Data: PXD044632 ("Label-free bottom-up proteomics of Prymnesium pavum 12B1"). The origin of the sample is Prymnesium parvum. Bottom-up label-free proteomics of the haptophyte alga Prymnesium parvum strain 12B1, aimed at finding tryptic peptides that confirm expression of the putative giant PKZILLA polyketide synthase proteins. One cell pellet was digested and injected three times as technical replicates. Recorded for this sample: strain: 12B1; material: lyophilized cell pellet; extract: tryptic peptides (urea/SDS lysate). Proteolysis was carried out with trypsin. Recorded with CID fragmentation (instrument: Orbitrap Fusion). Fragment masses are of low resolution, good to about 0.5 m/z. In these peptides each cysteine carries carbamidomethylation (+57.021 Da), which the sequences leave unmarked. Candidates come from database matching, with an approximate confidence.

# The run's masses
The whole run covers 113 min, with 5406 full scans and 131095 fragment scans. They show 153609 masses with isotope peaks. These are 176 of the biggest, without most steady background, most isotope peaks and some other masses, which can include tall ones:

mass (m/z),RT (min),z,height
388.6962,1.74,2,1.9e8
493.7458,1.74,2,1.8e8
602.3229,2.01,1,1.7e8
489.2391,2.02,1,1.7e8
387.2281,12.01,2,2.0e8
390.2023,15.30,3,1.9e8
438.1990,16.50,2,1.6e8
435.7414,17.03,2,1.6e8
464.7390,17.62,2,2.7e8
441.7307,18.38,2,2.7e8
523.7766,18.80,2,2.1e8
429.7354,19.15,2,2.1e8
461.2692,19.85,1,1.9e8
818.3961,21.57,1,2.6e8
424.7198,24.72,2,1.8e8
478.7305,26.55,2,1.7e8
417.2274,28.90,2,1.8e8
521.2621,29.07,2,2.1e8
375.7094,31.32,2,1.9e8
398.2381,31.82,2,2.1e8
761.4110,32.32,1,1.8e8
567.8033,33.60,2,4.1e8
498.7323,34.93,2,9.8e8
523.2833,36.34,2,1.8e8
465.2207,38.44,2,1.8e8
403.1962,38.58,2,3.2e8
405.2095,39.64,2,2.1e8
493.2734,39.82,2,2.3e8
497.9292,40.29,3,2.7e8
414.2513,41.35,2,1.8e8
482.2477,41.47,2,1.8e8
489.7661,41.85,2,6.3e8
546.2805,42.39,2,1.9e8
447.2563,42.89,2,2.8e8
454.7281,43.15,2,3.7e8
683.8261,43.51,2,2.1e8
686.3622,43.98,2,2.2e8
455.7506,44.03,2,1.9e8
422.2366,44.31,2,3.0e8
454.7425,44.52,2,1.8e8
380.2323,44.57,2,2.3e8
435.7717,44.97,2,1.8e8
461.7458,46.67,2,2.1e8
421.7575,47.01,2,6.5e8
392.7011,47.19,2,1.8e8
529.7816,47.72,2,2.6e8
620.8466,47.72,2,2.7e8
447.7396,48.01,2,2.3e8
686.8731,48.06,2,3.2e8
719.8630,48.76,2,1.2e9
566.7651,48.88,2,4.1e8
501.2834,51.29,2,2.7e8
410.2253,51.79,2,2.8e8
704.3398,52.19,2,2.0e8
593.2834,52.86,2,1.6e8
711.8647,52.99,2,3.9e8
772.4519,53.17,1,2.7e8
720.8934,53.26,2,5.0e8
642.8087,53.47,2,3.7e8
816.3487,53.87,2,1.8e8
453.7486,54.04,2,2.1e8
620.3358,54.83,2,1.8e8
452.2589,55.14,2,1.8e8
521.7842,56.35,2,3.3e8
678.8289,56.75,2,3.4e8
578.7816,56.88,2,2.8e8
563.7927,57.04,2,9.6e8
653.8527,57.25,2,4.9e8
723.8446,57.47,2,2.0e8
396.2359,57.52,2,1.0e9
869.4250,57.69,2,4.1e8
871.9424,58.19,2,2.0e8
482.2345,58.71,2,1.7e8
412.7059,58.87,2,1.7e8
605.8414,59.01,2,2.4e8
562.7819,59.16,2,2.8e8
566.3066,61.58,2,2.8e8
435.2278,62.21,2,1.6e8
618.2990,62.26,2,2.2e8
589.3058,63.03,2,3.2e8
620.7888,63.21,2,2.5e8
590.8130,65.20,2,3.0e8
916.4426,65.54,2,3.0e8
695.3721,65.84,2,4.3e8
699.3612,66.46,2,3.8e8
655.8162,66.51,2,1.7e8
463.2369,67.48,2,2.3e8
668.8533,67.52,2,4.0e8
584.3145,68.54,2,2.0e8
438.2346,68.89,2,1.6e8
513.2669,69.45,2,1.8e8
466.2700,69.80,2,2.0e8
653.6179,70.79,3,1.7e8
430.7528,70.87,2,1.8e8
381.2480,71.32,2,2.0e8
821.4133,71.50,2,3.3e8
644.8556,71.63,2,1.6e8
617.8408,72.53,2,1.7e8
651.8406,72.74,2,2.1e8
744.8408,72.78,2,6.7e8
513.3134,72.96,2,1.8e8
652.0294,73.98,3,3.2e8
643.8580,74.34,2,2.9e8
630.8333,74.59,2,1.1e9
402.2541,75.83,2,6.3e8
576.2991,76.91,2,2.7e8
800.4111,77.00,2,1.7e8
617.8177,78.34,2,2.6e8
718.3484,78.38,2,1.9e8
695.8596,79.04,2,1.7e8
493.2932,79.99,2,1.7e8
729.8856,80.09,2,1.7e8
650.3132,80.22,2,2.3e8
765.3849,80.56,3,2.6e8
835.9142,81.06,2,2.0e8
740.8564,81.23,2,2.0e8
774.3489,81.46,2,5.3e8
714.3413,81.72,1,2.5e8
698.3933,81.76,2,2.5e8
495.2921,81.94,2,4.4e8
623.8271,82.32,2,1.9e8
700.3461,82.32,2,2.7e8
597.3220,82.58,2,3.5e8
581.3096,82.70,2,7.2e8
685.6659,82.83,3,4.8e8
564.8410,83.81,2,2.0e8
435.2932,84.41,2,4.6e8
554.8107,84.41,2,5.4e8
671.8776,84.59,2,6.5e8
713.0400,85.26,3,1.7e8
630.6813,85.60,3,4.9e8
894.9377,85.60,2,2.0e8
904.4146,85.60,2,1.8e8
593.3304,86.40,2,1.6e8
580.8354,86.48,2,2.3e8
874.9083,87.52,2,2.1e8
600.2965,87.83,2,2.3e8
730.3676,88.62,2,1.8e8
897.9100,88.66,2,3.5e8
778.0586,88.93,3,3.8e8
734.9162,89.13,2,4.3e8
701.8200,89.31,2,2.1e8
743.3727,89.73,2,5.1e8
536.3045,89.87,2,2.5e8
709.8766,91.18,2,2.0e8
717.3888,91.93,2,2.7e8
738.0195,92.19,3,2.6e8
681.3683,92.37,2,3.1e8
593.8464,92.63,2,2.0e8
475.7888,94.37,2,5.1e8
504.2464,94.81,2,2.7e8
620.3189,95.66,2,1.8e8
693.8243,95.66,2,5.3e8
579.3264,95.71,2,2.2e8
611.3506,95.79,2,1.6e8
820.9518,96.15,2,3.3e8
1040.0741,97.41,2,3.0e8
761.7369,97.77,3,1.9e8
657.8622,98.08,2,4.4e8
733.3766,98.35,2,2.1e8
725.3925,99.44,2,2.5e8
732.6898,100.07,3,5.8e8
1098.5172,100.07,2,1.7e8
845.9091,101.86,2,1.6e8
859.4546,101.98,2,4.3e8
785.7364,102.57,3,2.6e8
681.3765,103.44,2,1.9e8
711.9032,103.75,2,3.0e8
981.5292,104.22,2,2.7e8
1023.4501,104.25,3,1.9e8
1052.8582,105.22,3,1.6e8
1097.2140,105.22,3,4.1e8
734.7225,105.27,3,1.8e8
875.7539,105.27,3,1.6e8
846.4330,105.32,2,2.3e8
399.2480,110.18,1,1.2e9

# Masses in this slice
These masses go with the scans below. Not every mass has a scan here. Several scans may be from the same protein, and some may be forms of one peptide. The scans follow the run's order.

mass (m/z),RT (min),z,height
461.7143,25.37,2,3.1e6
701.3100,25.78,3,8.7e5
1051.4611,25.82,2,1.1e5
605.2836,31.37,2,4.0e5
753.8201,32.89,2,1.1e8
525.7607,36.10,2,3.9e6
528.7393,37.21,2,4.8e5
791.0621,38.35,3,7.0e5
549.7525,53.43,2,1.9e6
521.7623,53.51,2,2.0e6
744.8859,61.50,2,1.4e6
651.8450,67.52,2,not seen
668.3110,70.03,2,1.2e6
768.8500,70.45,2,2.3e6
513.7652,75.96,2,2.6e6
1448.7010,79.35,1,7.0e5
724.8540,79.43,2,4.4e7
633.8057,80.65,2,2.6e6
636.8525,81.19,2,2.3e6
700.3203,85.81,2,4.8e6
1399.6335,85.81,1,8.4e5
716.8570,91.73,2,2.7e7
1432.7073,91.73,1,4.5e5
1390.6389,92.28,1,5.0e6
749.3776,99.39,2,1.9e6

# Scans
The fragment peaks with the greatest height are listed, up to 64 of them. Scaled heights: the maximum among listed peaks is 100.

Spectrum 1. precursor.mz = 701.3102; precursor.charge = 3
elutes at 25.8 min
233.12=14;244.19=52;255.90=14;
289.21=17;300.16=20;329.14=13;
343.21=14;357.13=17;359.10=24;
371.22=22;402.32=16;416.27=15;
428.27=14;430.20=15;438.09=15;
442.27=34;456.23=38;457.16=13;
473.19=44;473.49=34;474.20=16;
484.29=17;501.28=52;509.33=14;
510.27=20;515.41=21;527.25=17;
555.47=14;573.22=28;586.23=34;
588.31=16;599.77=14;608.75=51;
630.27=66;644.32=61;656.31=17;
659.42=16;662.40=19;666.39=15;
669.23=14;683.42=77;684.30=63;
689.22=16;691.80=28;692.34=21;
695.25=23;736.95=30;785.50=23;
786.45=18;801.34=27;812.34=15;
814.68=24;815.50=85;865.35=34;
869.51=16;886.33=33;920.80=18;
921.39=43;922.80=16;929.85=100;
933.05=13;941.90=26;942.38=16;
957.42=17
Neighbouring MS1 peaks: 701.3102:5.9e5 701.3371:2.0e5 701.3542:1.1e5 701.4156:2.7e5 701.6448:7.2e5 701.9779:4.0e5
Peptide: GAESEGGGGKEDAAANAEAGEPK (secure)
From: Translation initiation factor eIF2B subunit delta (AB1Y20_007105, A0AB34J0D1)
Labelled peaks: {"929.85": "b21 2+", "815.50": "y8", "630.27": "y6", "644.32": "b15 2+", "501.28": "y5", "244.19": "y2", "608.75": "b14 2+", "456.23": "b5-H2O", "865.35": "b20 2+", "886.33": "y9", "736.95": "b17 2+", "573.22": "b13 2+", "801.34": "b18 2+", "484.29": "y5-NH3", "957.42": "y10", "588.31": "b7", "922.80": "y20 2+", "812.34": "b10-H2O", "430.20": "y4", "457.16": "b5-H2O 13C"}

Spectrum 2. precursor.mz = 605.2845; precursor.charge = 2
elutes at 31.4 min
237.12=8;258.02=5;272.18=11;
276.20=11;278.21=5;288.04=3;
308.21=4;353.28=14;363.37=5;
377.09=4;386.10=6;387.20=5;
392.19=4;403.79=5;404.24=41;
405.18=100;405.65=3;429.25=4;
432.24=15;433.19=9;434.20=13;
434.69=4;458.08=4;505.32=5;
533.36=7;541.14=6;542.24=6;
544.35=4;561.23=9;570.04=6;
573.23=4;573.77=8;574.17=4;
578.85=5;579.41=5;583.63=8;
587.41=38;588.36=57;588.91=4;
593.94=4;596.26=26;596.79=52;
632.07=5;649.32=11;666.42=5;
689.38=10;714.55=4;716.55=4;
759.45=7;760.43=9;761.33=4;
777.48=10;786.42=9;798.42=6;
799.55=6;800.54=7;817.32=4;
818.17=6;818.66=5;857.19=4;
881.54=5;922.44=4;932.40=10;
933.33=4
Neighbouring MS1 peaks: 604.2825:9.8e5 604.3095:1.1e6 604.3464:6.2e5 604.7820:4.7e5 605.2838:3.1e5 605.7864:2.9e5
Peptide: (-17.03)-QLQAHQENMK (secure)
From: Enhancer of mRNA-decapping protein 4 C-terminal domain-containing protein (AB1Y20_009062, A0AB34K0B9)
Labelled peaks: {"596.26": "precursor-H2O 2+", "353.28": "b3", "649.32": "y5", "689.38": "b6", "932.40": "b8", "561.23": "b5", "786.42": "y6", "278.21": "y2", "392.19": "y3", "933.33": "b8 13C", "429.25": "y7 2+", "544.35": "b5-NH3"}

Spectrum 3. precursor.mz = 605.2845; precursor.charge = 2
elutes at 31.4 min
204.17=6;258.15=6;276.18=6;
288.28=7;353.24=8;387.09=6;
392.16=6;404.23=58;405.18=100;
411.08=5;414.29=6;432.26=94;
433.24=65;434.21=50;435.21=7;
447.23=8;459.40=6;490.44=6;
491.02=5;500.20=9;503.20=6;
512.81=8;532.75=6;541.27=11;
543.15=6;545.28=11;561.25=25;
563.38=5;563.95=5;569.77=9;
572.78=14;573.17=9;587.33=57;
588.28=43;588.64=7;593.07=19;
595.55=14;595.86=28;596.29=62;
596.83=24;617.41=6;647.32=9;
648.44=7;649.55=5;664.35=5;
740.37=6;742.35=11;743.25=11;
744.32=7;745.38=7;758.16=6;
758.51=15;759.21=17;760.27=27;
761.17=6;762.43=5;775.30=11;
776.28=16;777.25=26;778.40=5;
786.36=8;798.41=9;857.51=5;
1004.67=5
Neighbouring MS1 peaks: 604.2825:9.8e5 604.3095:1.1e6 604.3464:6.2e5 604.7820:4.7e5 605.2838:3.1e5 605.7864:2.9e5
Same precursor as scan 2 and at about the same time. The peaks in common include scan 2's b3, b5, y3 and y6.
Peptide: (-17.03)-QLQAHQENMK (probable)
From: Enhancer of mRNA-decapping protein 4 C-terminal domain-containing protein (AB1Y20_009062, A0AB34K0B9)
Labelled peaks: {"596.29": "precursor-H2O 2+", "561.25": "b5", "353.24": "b3", "786.36": "y6", "392.16": "y3", "503.20": "y4-H2O", "543.15": "b5-H2O", "857.51": "y7"}

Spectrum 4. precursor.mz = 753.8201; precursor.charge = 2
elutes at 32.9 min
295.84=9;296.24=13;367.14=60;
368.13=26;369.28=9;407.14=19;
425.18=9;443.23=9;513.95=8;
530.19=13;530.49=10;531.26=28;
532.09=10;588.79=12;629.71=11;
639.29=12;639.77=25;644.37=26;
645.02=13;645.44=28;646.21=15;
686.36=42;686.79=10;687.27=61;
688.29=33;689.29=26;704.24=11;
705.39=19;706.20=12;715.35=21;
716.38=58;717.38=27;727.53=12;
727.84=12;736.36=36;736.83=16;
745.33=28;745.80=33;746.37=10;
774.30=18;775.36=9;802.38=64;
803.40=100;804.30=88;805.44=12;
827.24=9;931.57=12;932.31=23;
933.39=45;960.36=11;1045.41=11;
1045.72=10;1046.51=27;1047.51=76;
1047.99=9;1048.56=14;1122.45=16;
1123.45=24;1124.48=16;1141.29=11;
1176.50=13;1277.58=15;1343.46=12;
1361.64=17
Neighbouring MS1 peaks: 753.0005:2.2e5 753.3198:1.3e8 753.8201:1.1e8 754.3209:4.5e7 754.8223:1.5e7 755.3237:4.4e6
Peptide: no peptide assigned

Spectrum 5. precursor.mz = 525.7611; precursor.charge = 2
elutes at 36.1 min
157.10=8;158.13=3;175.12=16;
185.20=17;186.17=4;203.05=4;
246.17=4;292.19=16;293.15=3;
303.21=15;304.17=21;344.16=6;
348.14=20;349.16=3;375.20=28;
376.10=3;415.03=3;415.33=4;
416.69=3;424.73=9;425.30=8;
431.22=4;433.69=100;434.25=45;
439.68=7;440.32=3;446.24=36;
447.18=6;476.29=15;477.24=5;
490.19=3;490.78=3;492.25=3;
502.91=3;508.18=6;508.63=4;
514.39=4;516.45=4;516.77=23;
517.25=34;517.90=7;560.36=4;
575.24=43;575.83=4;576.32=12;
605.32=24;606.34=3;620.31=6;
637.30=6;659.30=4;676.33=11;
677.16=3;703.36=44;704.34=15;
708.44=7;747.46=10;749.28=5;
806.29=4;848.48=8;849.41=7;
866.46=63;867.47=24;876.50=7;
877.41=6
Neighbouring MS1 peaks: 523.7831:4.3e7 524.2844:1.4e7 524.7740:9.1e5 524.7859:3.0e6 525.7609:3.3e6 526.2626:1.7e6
Peptide: ALYQEAAER (secure)
From: Acyl-CoA oxidase/dehydrogenase middle domain-containing protein (AB1Y20_018283, A0AB34JNF1)
Labelled peaks: {"433.69": "y7 2+", "866.46": "y7", "703.36": "y6", "575.24": "y5", "446.24": "y4", "517.25": "precursor-H2O 2+", "375.20": "y3", "605.32": "b5", "867.47": "y7 13C", "304.17": "y2", "348.14": "b3", "185.20": "b2", "175.12": "y1", "704.34": "y6 13C", "476.29": "b4", "676.33": "b6", "747.46": "b7", "424.73": "y7-H2O 2+", "157.10": "a2 or y1-H2O", "876.50": "b8", "447.18": "y4 13C", "477.24": "b4 13C", "659.30": "b6-NH3", "677.16": "b6 13C", "376.10": "y3 13C", "606.34": "b5 13C"}

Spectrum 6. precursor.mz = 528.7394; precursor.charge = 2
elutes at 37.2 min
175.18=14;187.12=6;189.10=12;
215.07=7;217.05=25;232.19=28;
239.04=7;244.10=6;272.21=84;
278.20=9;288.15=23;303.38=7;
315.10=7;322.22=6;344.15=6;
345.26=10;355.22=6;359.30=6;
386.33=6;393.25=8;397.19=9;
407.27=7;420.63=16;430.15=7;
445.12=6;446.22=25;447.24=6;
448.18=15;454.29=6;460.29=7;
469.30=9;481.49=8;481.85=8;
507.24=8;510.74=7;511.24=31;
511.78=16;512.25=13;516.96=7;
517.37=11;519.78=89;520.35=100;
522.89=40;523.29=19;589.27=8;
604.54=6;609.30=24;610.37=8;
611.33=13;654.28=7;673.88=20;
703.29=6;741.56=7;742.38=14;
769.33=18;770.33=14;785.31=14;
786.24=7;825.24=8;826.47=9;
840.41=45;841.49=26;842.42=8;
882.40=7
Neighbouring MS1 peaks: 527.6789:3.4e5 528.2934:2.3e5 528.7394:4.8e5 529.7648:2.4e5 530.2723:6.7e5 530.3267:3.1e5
Peptide: SEACYTIGR (secure)
From: RNA polymerase-associated protein CTR9 homolog (AB1Y20_005386, A0AB34J452)
Labelled peaks: {"519.78": "precursor-H2O 2+", "840.41": "y7", "232.19": "y2", "841.49": "y7 13C", "217.05": "b2", "446.22": "y4", "609.30": "y5", "288.15": "b3", "769.33": "y6", "420.63": "y7 2+", "448.18": "b4", "175.18": "y1", "611.33": "b5", "189.10": "a2", "345.26": "y3", "825.24": "b7", "610.37": "y5 13C", "882.40": "b8", "430.15": "b4-H2O", "447.24": "y4 13C"}

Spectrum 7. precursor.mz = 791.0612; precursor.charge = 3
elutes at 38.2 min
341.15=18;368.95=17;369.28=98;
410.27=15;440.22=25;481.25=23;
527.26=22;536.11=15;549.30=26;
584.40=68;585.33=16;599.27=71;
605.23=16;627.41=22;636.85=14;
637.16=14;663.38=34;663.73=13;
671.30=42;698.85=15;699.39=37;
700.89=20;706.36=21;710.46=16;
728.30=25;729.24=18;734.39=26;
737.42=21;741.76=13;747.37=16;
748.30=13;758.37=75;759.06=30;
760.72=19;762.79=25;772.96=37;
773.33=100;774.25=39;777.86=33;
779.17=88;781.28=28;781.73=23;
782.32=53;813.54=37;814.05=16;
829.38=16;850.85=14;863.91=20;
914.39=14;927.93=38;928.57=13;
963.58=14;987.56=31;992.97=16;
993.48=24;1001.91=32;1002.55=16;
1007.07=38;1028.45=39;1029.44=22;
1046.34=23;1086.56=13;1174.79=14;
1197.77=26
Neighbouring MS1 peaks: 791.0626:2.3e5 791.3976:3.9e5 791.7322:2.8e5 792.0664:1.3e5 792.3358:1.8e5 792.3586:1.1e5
Peptide: EAGTSAQTASAAKPLGTASSGSAPPR (secure)
From: Enhancer of mRNA-decapping protein 4 C-terminal domain-containing protein (AB1Y20_009062, A0AB34K0B9)
Labelled peaks: {"369.28": "y3", "758.37": "y8", "599.27": "y13 2+", "584.40": "y6", "671.30": "y7", "1028.45": "b12-H2O", "927.93": "y20 2+", "1007.07": "y22 2+", "813.54": "y18 2+", "663.38": "y14 2+", "777.86": "y17 2+", "1001.91": "b23 2+", "987.56": "y11", "734.39": "y16 2+", "1197.77": "y13", "440.22": "y4", "728.30": "b8-H2O", "1046.34": "b12", "527.26": "y5", "627.41": "b7-H2O or b14-H2O 2+", "1029.44": "b12-H2O 13C", "863.91": "y19 2+", "341.15": "b4-H2O", "829.38": "y9", "585.33": "y6 13C", "698.85": "y15 2+", "1174.79": "b13", "963.58": "y21 2+", "850.85": "b19 2+"}

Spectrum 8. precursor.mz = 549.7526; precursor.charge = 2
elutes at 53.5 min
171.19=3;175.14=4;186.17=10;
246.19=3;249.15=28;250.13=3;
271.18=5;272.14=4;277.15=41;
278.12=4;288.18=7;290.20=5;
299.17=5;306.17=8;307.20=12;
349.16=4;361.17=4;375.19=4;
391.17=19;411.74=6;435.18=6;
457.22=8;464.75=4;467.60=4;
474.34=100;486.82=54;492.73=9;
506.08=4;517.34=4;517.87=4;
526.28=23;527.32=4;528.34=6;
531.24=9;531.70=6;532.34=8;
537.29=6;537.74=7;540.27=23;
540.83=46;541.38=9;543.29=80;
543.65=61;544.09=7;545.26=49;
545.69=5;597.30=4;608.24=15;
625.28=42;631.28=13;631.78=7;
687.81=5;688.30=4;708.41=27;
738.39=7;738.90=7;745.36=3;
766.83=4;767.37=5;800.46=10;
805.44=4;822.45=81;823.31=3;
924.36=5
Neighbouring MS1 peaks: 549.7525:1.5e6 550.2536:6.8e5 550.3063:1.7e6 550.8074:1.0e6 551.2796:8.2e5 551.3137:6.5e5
Peptide: FENYAPMAR (secure)
From: Flavin reductase like domain-containing protein (AB1Y20_000628, A0AB34KAY5)
Labelled peaks: {"474.34": "y4", "822.45": "y7", "545.26": "y5", "540.83": "precursor-H2O 2+", "625.28": "b5", "277.15": "b2", "249.15": "a2", "708.41": "y6", "526.28": "a4", "391.17": "b3", "608.24": "b5-NH3", "457.22": "y4-NH3", "411.74": "y7 2+", "537.29": "b4-NH3", "528.34": "y5-NH3", "924.36": "b8", "597.30": "a5", "175.14": "y1", "805.44": "y7-NH3", "823.31": "y7 13C", "246.19": "y2"}

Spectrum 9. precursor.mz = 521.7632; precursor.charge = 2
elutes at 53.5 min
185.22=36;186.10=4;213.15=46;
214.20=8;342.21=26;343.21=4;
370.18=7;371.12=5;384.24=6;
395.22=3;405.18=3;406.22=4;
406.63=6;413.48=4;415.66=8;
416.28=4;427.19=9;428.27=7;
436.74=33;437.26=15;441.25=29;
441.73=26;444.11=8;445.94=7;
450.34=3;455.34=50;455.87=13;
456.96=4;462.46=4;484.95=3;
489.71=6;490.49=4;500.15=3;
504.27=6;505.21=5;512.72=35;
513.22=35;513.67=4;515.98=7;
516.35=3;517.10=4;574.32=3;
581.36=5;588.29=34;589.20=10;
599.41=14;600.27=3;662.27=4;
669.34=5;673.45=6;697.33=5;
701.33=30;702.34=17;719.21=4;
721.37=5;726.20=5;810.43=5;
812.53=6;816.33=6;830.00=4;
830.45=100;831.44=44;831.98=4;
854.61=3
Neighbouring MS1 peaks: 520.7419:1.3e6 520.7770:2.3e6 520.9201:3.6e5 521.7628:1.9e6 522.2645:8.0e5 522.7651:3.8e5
Peptide: LVELAM(+15.99)HVD (secure)
From: Glyceraldehyde-3-phosphate dehydrogenase (AB1Y20_022089, A0AB34JHZ5)
Labelled peaks: {"830.45": "y7", "455.34": "b4", "213.15": "b2", "831.44": "y7 13C", "185.22": "a2", "512.72": "precursor-H2O 2+", "588.29": "y5", "701.33": "y6", "342.21": "b3", "702.34": "y6 13C", "437.26": "b4-H2O", "589.20": "y5 13C", "415.66": "y7 2+", "370.18": "y3", "673.45": "b6", "810.43": "b7"}

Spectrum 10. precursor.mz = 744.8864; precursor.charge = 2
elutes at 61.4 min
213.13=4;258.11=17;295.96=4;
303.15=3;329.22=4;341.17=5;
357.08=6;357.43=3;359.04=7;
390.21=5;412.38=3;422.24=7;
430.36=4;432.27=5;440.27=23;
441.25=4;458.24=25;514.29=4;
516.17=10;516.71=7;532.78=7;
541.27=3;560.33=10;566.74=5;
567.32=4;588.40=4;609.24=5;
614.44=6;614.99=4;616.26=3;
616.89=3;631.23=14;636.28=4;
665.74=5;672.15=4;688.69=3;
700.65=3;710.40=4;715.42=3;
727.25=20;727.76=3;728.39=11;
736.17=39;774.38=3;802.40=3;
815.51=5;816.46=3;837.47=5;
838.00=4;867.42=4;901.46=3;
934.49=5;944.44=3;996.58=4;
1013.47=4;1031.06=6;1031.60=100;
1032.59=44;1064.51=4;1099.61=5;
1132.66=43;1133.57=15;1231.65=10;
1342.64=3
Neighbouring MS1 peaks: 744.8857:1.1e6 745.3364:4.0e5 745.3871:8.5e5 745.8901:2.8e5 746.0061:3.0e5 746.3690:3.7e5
Peptide: TGVVTPCGEVVSGVK (secure)
From: 6-phosphogluconolactonase (AB1Y20_021701, A0AB34JKZ1)
Labelled peaks: {"1031.60": "y10", "1032.59": "y10 13C", "1132.66": "y11", "736.17": "precursor-H2O 2+", "458.24": "b5", "440.27": "b5-H2O", "258.11": "b3", "1133.57": "y11 13C", "516.17": "y10 2+", "1231.65": "y12", "357.08": "b4", "934.49": "y9", "390.21": "y4", "566.74": "y11 2+", "1099.61": "b11", "441.25": "b5-H2O 13C", "430.36": "a5", "1013.47": "y10-H2O", "329.22": "a4", "588.40": "y6", "1342.64": "b14", "774.38": "y8", "715.42": "b7", "901.46": "b9", "303.15": "y3"}

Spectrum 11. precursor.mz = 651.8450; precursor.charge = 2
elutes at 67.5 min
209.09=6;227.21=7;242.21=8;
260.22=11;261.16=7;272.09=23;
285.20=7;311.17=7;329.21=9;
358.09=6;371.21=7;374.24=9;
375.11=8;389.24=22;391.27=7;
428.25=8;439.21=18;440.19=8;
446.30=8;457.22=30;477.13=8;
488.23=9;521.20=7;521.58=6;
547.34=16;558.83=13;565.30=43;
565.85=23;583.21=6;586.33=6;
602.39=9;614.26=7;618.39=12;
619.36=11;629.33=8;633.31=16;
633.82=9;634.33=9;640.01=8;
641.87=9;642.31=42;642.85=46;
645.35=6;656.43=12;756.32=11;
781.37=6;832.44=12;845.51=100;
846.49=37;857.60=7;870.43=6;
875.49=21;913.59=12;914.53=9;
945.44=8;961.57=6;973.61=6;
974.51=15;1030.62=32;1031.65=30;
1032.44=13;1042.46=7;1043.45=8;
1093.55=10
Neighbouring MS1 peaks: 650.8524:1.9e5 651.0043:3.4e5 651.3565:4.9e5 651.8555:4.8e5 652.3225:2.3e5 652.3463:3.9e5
Peptide: SVAAVEQATADLK (secure)
From: RNA polymerase-associated protein CTR9 homolog (AB1Y20_005386, A0AB34J452)
Labelled peaks: {"642.85": "precursor-H2O 2+", "875.49": "y8", "547.34": "y5", "974.51": "y9", "558.83": "y11 2+", "618.39": "y6", "260.22": "y2", "756.32": "b8", "329.21": "b4", "242.21": "y2-H2O", "428.25": "b5", "1043.45": "b11", "446.30": "y4", "311.17": "b4-H2O"}

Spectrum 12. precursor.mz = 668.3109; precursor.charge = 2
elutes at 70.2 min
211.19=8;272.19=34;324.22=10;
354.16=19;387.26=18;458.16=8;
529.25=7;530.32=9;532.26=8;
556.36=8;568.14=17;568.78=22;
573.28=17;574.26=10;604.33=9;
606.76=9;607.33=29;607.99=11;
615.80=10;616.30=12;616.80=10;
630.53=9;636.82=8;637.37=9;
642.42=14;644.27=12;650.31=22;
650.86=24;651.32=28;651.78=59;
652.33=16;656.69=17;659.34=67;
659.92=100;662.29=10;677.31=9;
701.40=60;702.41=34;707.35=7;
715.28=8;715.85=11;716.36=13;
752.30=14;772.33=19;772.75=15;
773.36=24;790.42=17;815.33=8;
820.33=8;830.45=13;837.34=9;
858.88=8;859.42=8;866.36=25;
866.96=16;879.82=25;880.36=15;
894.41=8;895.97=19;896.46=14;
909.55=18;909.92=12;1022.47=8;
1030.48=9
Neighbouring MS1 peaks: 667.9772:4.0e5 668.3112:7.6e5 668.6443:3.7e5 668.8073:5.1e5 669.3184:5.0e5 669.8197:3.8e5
Peptide: not identified

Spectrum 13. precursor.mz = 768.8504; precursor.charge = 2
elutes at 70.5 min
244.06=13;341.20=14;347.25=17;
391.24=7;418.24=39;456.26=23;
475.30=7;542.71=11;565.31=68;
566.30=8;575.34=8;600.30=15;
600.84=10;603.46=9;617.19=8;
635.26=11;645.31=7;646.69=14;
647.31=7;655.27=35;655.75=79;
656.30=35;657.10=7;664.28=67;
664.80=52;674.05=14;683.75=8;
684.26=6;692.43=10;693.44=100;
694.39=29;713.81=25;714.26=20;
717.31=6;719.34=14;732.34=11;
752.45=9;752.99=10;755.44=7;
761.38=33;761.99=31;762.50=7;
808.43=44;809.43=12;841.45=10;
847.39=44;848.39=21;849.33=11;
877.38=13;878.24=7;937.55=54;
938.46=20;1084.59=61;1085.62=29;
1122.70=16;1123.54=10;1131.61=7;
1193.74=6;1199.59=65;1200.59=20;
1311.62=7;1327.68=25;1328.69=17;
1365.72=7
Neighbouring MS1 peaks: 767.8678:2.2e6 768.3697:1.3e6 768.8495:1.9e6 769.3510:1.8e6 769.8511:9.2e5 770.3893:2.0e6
Peptide: none found

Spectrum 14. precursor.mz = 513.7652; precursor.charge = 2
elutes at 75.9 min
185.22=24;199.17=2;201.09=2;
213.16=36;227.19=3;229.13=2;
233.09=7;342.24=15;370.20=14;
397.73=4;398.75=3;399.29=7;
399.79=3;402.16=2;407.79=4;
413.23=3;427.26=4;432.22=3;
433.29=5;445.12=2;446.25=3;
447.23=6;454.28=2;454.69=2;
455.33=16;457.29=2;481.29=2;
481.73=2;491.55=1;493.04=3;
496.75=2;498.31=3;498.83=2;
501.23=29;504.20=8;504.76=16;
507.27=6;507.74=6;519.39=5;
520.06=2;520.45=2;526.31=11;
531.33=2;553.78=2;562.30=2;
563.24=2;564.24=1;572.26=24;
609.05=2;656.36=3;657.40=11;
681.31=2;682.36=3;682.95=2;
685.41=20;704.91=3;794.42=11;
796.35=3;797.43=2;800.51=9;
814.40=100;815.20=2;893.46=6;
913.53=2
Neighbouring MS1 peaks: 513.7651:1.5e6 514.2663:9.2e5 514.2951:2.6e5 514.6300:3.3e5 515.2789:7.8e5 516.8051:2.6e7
Relative to scan 9, this peptide measures about 16.00 Da lighter. Shared peaks include scan 9's b2, b3, b4 and y3. Moved by the same mass: scan 9's b6 to 657.40, b7 to 794.42, y5 to 572.26, y6 to 685.41, y7 to 814.40.
Peptide: LVELAMHVD (secure)
From: Glyceraldehyde-3-phosphate dehydrogenase (AB1Y20_022089, A0AB34JHZ5)
Labelled peaks: {"814.40": "y7", "213.16": "b2", "501.23": "y4", "572.26": "y5", "185.22": "a2", "685.41": "y6", "504.76": "precursor-H2O 2+", "455.33": "b4", "342.24": "b3", "370.20": "y3", "794.42": "b7", "657.40": "b6", "526.31": "b5", "233.09": "y2", "893.46": "b8", "407.79": "y7 2+", "498.31": "a5", "796.35": "y7-H2O", "797.43": "y7-H2O 13C", "815.20": "y7 13C"}

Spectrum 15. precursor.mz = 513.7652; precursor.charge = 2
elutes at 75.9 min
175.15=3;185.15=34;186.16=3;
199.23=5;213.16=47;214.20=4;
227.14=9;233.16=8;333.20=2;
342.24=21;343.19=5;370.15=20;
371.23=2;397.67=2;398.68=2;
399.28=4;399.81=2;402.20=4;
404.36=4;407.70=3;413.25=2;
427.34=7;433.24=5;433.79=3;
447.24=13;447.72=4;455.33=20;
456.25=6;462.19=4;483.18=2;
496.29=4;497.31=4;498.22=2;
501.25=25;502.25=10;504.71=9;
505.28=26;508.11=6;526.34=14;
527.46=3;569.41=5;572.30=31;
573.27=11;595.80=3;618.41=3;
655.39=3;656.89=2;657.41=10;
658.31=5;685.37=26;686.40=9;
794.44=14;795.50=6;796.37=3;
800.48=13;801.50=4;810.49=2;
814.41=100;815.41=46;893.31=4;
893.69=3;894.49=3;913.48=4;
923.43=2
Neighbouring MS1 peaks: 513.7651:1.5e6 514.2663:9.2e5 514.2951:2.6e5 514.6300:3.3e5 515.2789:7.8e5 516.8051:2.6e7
Same precursor as scan 14 and at about the same time. Recurring here: scan 14's b7, y2, y3, y4, y5, y6, y7 and y7 2+.
Peptide: LVELAMHVD (secure)
From: Glyceraldehyde-3-phosphate dehydrogenase (AB1Y20_022089, A0AB34JHZ5)
Labelled peaks: {"814.41": "y7", "213.16": "b2", "815.41": "y7 13C", "185.15": "a2", "572.30": "y5", "685.37": "y6", "501.25": "y4", "342.24": "b3", "455.33": "b4", "370.15": "y3", "526.34": "b5", "794.44": "b7", "447.24": "b8 2+", "573.27": "y5 13C", "502.25": "y4 13C", "657.41": "b6", "686.40": "y6 13C", "504.71": "precursor-H2O 2+", "233.16": "y2", "427.34": "a4", "795.50": "b7 13C", "456.25": "b4 13C", "658.31": "b6 13C", "913.48": "y8", "407.70": "y7 2+", "527.46": "b5 13C", "483.18": "y4-H2O", "371.23": "y3 13C"}

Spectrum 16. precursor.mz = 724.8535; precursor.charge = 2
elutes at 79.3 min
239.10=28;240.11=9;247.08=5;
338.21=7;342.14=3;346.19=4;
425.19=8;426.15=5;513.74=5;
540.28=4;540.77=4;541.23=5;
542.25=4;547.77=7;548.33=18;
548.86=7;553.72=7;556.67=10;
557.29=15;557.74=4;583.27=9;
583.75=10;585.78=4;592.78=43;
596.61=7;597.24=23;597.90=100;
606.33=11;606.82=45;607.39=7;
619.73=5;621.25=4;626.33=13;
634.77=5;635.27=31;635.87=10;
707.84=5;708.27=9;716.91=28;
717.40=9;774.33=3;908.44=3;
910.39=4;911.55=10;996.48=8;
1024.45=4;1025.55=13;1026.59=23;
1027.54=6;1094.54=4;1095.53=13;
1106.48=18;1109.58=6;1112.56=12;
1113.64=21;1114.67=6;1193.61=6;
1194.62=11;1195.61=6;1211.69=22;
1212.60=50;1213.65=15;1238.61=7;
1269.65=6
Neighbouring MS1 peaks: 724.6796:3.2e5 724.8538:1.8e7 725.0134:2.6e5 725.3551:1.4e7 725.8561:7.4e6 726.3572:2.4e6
Peptide: LVELAM(+15.99)HVDSVGY (probable)
From: Glyceraldehyde-3-phosphate dehydrogenase (AB1Y20_022089, A0AB34JHZ5)
Labelled peaks: {"239.10": "y2", "425.19": "y4", "996.48": "a9", "338.21": "y3", "540.28": "y5", "1024.45": "b9", "621.25": "y6-H2O", "342.14": "b3"}

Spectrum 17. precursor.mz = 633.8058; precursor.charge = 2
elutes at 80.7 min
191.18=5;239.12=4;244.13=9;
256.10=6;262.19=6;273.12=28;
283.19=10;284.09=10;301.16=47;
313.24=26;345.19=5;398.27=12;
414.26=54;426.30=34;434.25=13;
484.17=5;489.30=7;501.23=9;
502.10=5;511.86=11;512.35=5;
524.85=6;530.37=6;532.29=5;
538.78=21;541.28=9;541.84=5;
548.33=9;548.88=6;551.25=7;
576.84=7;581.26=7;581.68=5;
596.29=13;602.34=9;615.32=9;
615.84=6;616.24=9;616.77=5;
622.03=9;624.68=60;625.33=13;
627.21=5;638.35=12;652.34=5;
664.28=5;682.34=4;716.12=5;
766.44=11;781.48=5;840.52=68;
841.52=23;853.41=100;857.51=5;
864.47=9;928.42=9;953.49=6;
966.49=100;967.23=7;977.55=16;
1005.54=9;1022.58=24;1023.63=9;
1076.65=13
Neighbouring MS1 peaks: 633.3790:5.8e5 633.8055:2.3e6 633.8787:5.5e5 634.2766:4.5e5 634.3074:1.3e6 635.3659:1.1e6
Peptide: NWISQGFTADK (secure)
From: Acyl-CoA oxidase/dehydrogenase middle domain-containing protein (AB1Y20_018283, A0AB34JNF1)
Labelled peaks: {"853.41": "y8", "966.49": "y9", "624.68": "precursor-H2O 2+", "414.26": "b3", "301.16": "b2", "273.12": "a2", "977.55": "a9", "434.25": "y4", "638.35": "y6", "766.44": "y7", "283.19": "b2-H2O", "501.23": "b4", "244.13": "y2-H2O", "1005.54": "b9", "576.84": "y10 2+", "581.26": "y5", "262.19": "y2", "484.17": "b4-NH3"}

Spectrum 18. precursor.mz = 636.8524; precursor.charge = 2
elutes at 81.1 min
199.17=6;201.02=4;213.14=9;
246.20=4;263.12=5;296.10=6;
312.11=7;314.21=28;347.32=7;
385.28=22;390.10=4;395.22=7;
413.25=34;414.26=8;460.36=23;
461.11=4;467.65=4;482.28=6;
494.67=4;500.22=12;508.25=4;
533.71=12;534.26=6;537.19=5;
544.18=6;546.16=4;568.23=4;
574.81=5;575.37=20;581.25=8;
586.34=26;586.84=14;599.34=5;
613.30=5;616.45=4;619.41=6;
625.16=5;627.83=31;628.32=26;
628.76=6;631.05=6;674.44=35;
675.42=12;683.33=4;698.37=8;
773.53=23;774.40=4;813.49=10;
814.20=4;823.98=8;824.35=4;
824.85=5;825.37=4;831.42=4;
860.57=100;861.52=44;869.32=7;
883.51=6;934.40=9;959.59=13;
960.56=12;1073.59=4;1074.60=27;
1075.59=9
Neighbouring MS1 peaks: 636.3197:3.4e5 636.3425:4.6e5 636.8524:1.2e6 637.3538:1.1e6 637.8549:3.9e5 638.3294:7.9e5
Peptide: TPDVSVVDLTVK (secure)
From: Glyceraldehyde-3-phosphate dehydrogenase (AB1Y20_022089, A0AB34JHZ5)
Labelled peaks: {"860.57": "y8", "861.52": "y8 13C", "674.44": "y6", "413.25": "b4", "627.83": "precursor-H2O 2+", "314.21": "b3", "1074.60": "y10", "586.34": "y11 2+", "773.53": "y7", "460.36": "y4", "385.28": "a4", "575.37": "y5", "959.59": "y9", "500.22": "b5", "675.42": "y6 13C", "813.49": "b8", "1075.59": "y10 13C", "581.25": "b6-H2O", "414.26": "b4 13C", "698.37": "b7", "395.22": "b4-H2O", "347.32": "y3", "199.17": "b2", "296.10": "b3-H2O", "482.28": "b5-H2O", "599.34": "b6", "774.40": "y7 13C", "246.20": "y2"}

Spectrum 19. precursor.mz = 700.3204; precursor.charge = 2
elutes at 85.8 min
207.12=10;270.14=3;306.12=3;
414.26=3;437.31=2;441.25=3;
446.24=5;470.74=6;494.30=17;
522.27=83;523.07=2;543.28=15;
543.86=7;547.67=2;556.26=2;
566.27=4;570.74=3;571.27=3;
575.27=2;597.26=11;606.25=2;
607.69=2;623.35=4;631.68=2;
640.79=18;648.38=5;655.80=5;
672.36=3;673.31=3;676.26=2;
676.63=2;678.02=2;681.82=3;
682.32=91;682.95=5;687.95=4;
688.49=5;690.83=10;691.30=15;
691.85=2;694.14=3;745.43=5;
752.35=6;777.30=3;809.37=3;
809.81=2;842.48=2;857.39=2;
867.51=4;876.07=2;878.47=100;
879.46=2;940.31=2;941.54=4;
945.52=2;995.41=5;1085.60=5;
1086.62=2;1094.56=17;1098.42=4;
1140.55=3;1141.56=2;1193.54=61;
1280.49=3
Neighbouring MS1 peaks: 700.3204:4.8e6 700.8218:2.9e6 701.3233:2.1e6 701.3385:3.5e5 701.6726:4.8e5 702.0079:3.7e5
Peptide: GIMGYTEDQVVST (secure)
From: Glyceraldehyde-3-phosphate dehydrogenase (AB1Y20_022089, A0AB34JHZ5)
Labelled peaks: {"878.47": "y8", "522.27": "b5", "1193.54": "b11", "1094.56": "b10", "494.30": "a5", "691.30": "precursor-H2O 2+", "207.12": "y2", "752.35": "b7", "648.38": "y6", "995.41": "b9", "867.51": "b8", "623.35": "b6", "1280.49": "b12", "306.12": "y3", "777.30": "y7", "879.46": "y8 13C", "523.07": "b5 13C"}

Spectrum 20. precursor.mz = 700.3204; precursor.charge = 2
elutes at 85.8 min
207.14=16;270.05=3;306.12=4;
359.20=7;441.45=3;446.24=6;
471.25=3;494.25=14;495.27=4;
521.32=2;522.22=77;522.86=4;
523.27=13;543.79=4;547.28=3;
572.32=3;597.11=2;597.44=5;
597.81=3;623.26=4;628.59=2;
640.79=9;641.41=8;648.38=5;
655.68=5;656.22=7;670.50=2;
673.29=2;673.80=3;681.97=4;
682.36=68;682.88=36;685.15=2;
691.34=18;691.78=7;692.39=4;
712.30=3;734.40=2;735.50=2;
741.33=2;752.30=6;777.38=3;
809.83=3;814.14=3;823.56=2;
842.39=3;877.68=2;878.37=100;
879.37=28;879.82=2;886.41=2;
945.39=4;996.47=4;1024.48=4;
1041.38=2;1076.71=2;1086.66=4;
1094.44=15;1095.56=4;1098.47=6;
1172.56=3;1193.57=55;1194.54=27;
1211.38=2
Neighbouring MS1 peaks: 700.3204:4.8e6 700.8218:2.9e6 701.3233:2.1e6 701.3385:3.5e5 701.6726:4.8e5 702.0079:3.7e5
The same precursor as scan 19 and at about the same time. Shared peaks include scan 19's b7, b10, b11, y2, y3, y6, y7 and y8.
Peptide: GIMGYTEDQVVST (secure)
From: Glyceraldehyde-3-phosphate dehydrogenase (AB1Y20_022089, A0AB34JHZ5)
Labelled peaks: {"878.37": "y8", "522.22": "b5", "1193.57": "b11", "879.37": "y8 13C", "1194.54": "b11 13C", "691.34": "precursor-H2O 2+", "207.14": "y2", "1094.44": "b10", "494.25": "a5", "359.20": "b4", "1098.47": "y10", "752.30": "b7", "648.38": "y6", "623.26": "b6", "1095.56": "b10 13C", "1024.48": "y9-NH3", "306.12": "y3", "777.38": "y7", "1041.38": "y9", "734.40": "b7-H2O"}

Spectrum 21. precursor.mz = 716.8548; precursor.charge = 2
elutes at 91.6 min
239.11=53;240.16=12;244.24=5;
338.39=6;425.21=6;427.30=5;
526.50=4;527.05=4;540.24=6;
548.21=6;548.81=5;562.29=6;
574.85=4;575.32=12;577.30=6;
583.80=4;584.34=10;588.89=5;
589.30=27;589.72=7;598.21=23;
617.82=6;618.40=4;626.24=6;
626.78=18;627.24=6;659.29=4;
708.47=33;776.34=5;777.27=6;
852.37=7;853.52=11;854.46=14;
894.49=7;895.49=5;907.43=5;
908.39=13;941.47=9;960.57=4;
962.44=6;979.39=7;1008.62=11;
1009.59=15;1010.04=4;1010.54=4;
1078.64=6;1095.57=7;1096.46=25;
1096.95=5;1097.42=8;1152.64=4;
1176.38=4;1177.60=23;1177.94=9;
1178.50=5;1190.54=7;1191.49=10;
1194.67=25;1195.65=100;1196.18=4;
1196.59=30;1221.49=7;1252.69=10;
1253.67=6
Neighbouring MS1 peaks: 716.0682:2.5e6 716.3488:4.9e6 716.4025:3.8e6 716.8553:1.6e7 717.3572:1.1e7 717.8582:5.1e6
Against scan 16, this peptide measures about 16.00 Da lighter. The peaks in common include that scan's y2, y3, y4 and y5. Moved by the same mass: scan 16's b9 to 1008.62.
Peptide: LVELAMHVDSVGY (secure)
From: Glyceraldehyde-3-phosphate dehydrogenase (AB1Y20_022089, A0AB34JHZ5)
Labelled peaks: {"239.11": "y2", "1194.67": "b11", "1008.62": "b9", "1095.57": "b10", "540.24": "y5", "425.21": "y4", "338.39": "y3", "427.30": "a4", "907.43": "y8", "526.50": "b5", "960.57": "y9-H2O"}

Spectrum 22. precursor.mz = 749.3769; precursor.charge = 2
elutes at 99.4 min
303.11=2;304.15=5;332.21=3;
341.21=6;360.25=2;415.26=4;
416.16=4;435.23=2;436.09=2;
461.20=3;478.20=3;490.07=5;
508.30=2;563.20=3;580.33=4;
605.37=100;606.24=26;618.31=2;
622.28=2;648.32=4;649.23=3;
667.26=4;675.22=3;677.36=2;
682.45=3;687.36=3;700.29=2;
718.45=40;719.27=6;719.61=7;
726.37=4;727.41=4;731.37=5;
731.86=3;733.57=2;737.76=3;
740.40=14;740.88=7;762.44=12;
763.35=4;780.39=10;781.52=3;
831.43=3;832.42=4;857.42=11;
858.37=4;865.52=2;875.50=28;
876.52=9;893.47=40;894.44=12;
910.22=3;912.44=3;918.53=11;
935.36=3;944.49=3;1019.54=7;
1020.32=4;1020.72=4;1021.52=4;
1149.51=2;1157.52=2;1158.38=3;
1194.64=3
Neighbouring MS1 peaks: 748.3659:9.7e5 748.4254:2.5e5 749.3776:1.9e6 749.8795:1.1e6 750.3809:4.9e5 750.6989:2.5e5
Peptide: TTFETSLLPGFER (secure)
From: Enhancer of mRNA-decapping protein 4 C-terminal domain-containing protein (AB1Y20_009062, A0AB34K0B9)
Labelled peaks: {"605.37": "y5", "718.45": "y6", "893.47": "b8", "875.50": "b8-H2O", "606.24": "y5 13C", "740.40": "precursor-H2O 2+", "894.44": "b8 13C", "762.44": "b7-H2O", "918.53": "y8", "780.39": "b7", "876.52": "b8-H2O 13C", "719.27": "y6 13C", "304.15": "y2", "648.32": "y11 2+", "763.35": "b7-H2O 13C", "667.26": "b6", "580.33": "b5", "332.21": "b3-H2O", "831.43": "y7", "781.52": "b7 13C", "461.20": "b4-H2O", "1194.64": "b11", "865.52": "a8", "508.30": "y4"}

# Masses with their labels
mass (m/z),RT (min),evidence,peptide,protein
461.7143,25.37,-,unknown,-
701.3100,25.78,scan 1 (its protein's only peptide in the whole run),GAESEGGGGKEDAAANAEAGEPK,Translation initiation factor eIF2B subunit delta (A0AB34J0D1) (rests on one peptide)
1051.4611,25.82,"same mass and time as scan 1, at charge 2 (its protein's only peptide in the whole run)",GAESEGGGGKEDAAANAEAGEPK,Translation initiation factor eIF2B subunit delta (A0AB34J0D1) (rests on one peptide)
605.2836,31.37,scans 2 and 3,(-17.03)-QLQAHQENMK,Enhancer of mRNA-decapping protein 4 C-terminal domain-containing protein (A0AB34K0B9)
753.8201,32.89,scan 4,unknown,-
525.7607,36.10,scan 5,ALYQEAAER,Acyl-CoA oxidase/dehydrogenase middle domain-containing protein (A0AB34JNF1)
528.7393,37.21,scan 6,SEACYTIGR,RNA polymerase-associated protein CTR9 homolog (A0AB34J452)
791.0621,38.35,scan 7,EAGTSAQTASAAKPLGTASSGSAPPR,Enhancer of mRNA-decapping protein 4 C-terminal domain-containing protein (A0AB34K0B9)
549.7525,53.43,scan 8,FENYAPMAR,Flavin reductase like domain-containing protein (A0AB34KAY5)
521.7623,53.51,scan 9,LVELAM(+15.99)HVD,Glyceraldehyde-3-phosphate dehydrogenase (A0AB34JHZ5)
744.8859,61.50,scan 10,TGVVTPCGEVVSGVK,6-phosphogluconolactonase (A0AB34JKZ1)
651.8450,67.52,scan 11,SVAAVEQATADLK,RNA polymerase-associated protein CTR9 homolog (A0AB34J452)
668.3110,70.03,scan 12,unknown,-
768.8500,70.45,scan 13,unknown,-
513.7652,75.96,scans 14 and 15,LVELAMHVD,Glyceraldehyde-3-phosphate dehydrogenase (A0AB34JHZ5)
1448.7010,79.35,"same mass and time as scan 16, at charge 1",LVELAM(+15.99)HVDSVGY,Glyceraldehyde-3-phosphate dehydrogenase (A0AB34JHZ5)
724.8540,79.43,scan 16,LVELAM(+15.99)HVDSVGY,Glyceraldehyde-3-phosphate dehydrogenase (A0AB34JHZ5)
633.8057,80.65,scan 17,NWISQGFTADK,Acyl-CoA oxidase/dehydrogenase middle domain-containing protein (A0AB34JNF1)
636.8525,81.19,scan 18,TPDVSVVDLTVK,Glyceraldehyde-3-phosphate dehydrogenase (A0AB34JHZ5)
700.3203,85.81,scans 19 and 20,GIMGYTEDQVVST,Glyceraldehyde-3-phosphate dehydrogenase (A0AB34JHZ5)
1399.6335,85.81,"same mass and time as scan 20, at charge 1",GIMGYTEDQVVST,Glyceraldehyde-3-phosphate dehydrogenase (A0AB34JHZ5)
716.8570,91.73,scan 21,LVELAMHVDSVGY,Glyceraldehyde-3-phosphate dehydrogenase (A0AB34JHZ5)
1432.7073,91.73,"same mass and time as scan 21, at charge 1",LVELAMHVDSVGY,Glyceraldehyde-3-phosphate dehydrogenase (A0AB34JHZ5)
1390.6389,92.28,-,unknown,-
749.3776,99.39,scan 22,TTFETSLLPGFER,Enhancer of mRNA-decapping protein 4 C-terminal domain-containing protein (A0AB34K0B9)

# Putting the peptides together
- Scans 2, 3, 7 and 22: 3 peptides of Enhancer of mRNA-decapping protein 4 C-terminal domain-containing protein (AB1Y20_009062, A0AB34K0B9). These scans cover residues 748-757, 841-853 and 920-945 of its 1096 residues.
- Scans 5 and 17: 2 peptides of Acyl-CoA oxidase/dehydrogenase middle domain-containing protein (AB1Y20_018283, A0AB34JNF1). These scans cover residues 181-191 and 334-342 of its 507 residues.
- Scans 6 and 11: 2 peptides of RNA polymerase-associated protein CTR9 homolog (AB1Y20_005386, A0AB34J452). These scans cover residues 318-326 and 783-795 of its 1133 residues.
- Scans 9, 14, 15, 16, 18, 19, 20 and 21: 4 peptides of Glyceraldehyde-3-phosphate dehydrogenase (AB1Y20_022089, A0AB34JHZ5). These scans cover residues 237-248, 273-285 and 325-337 of its 337 residues.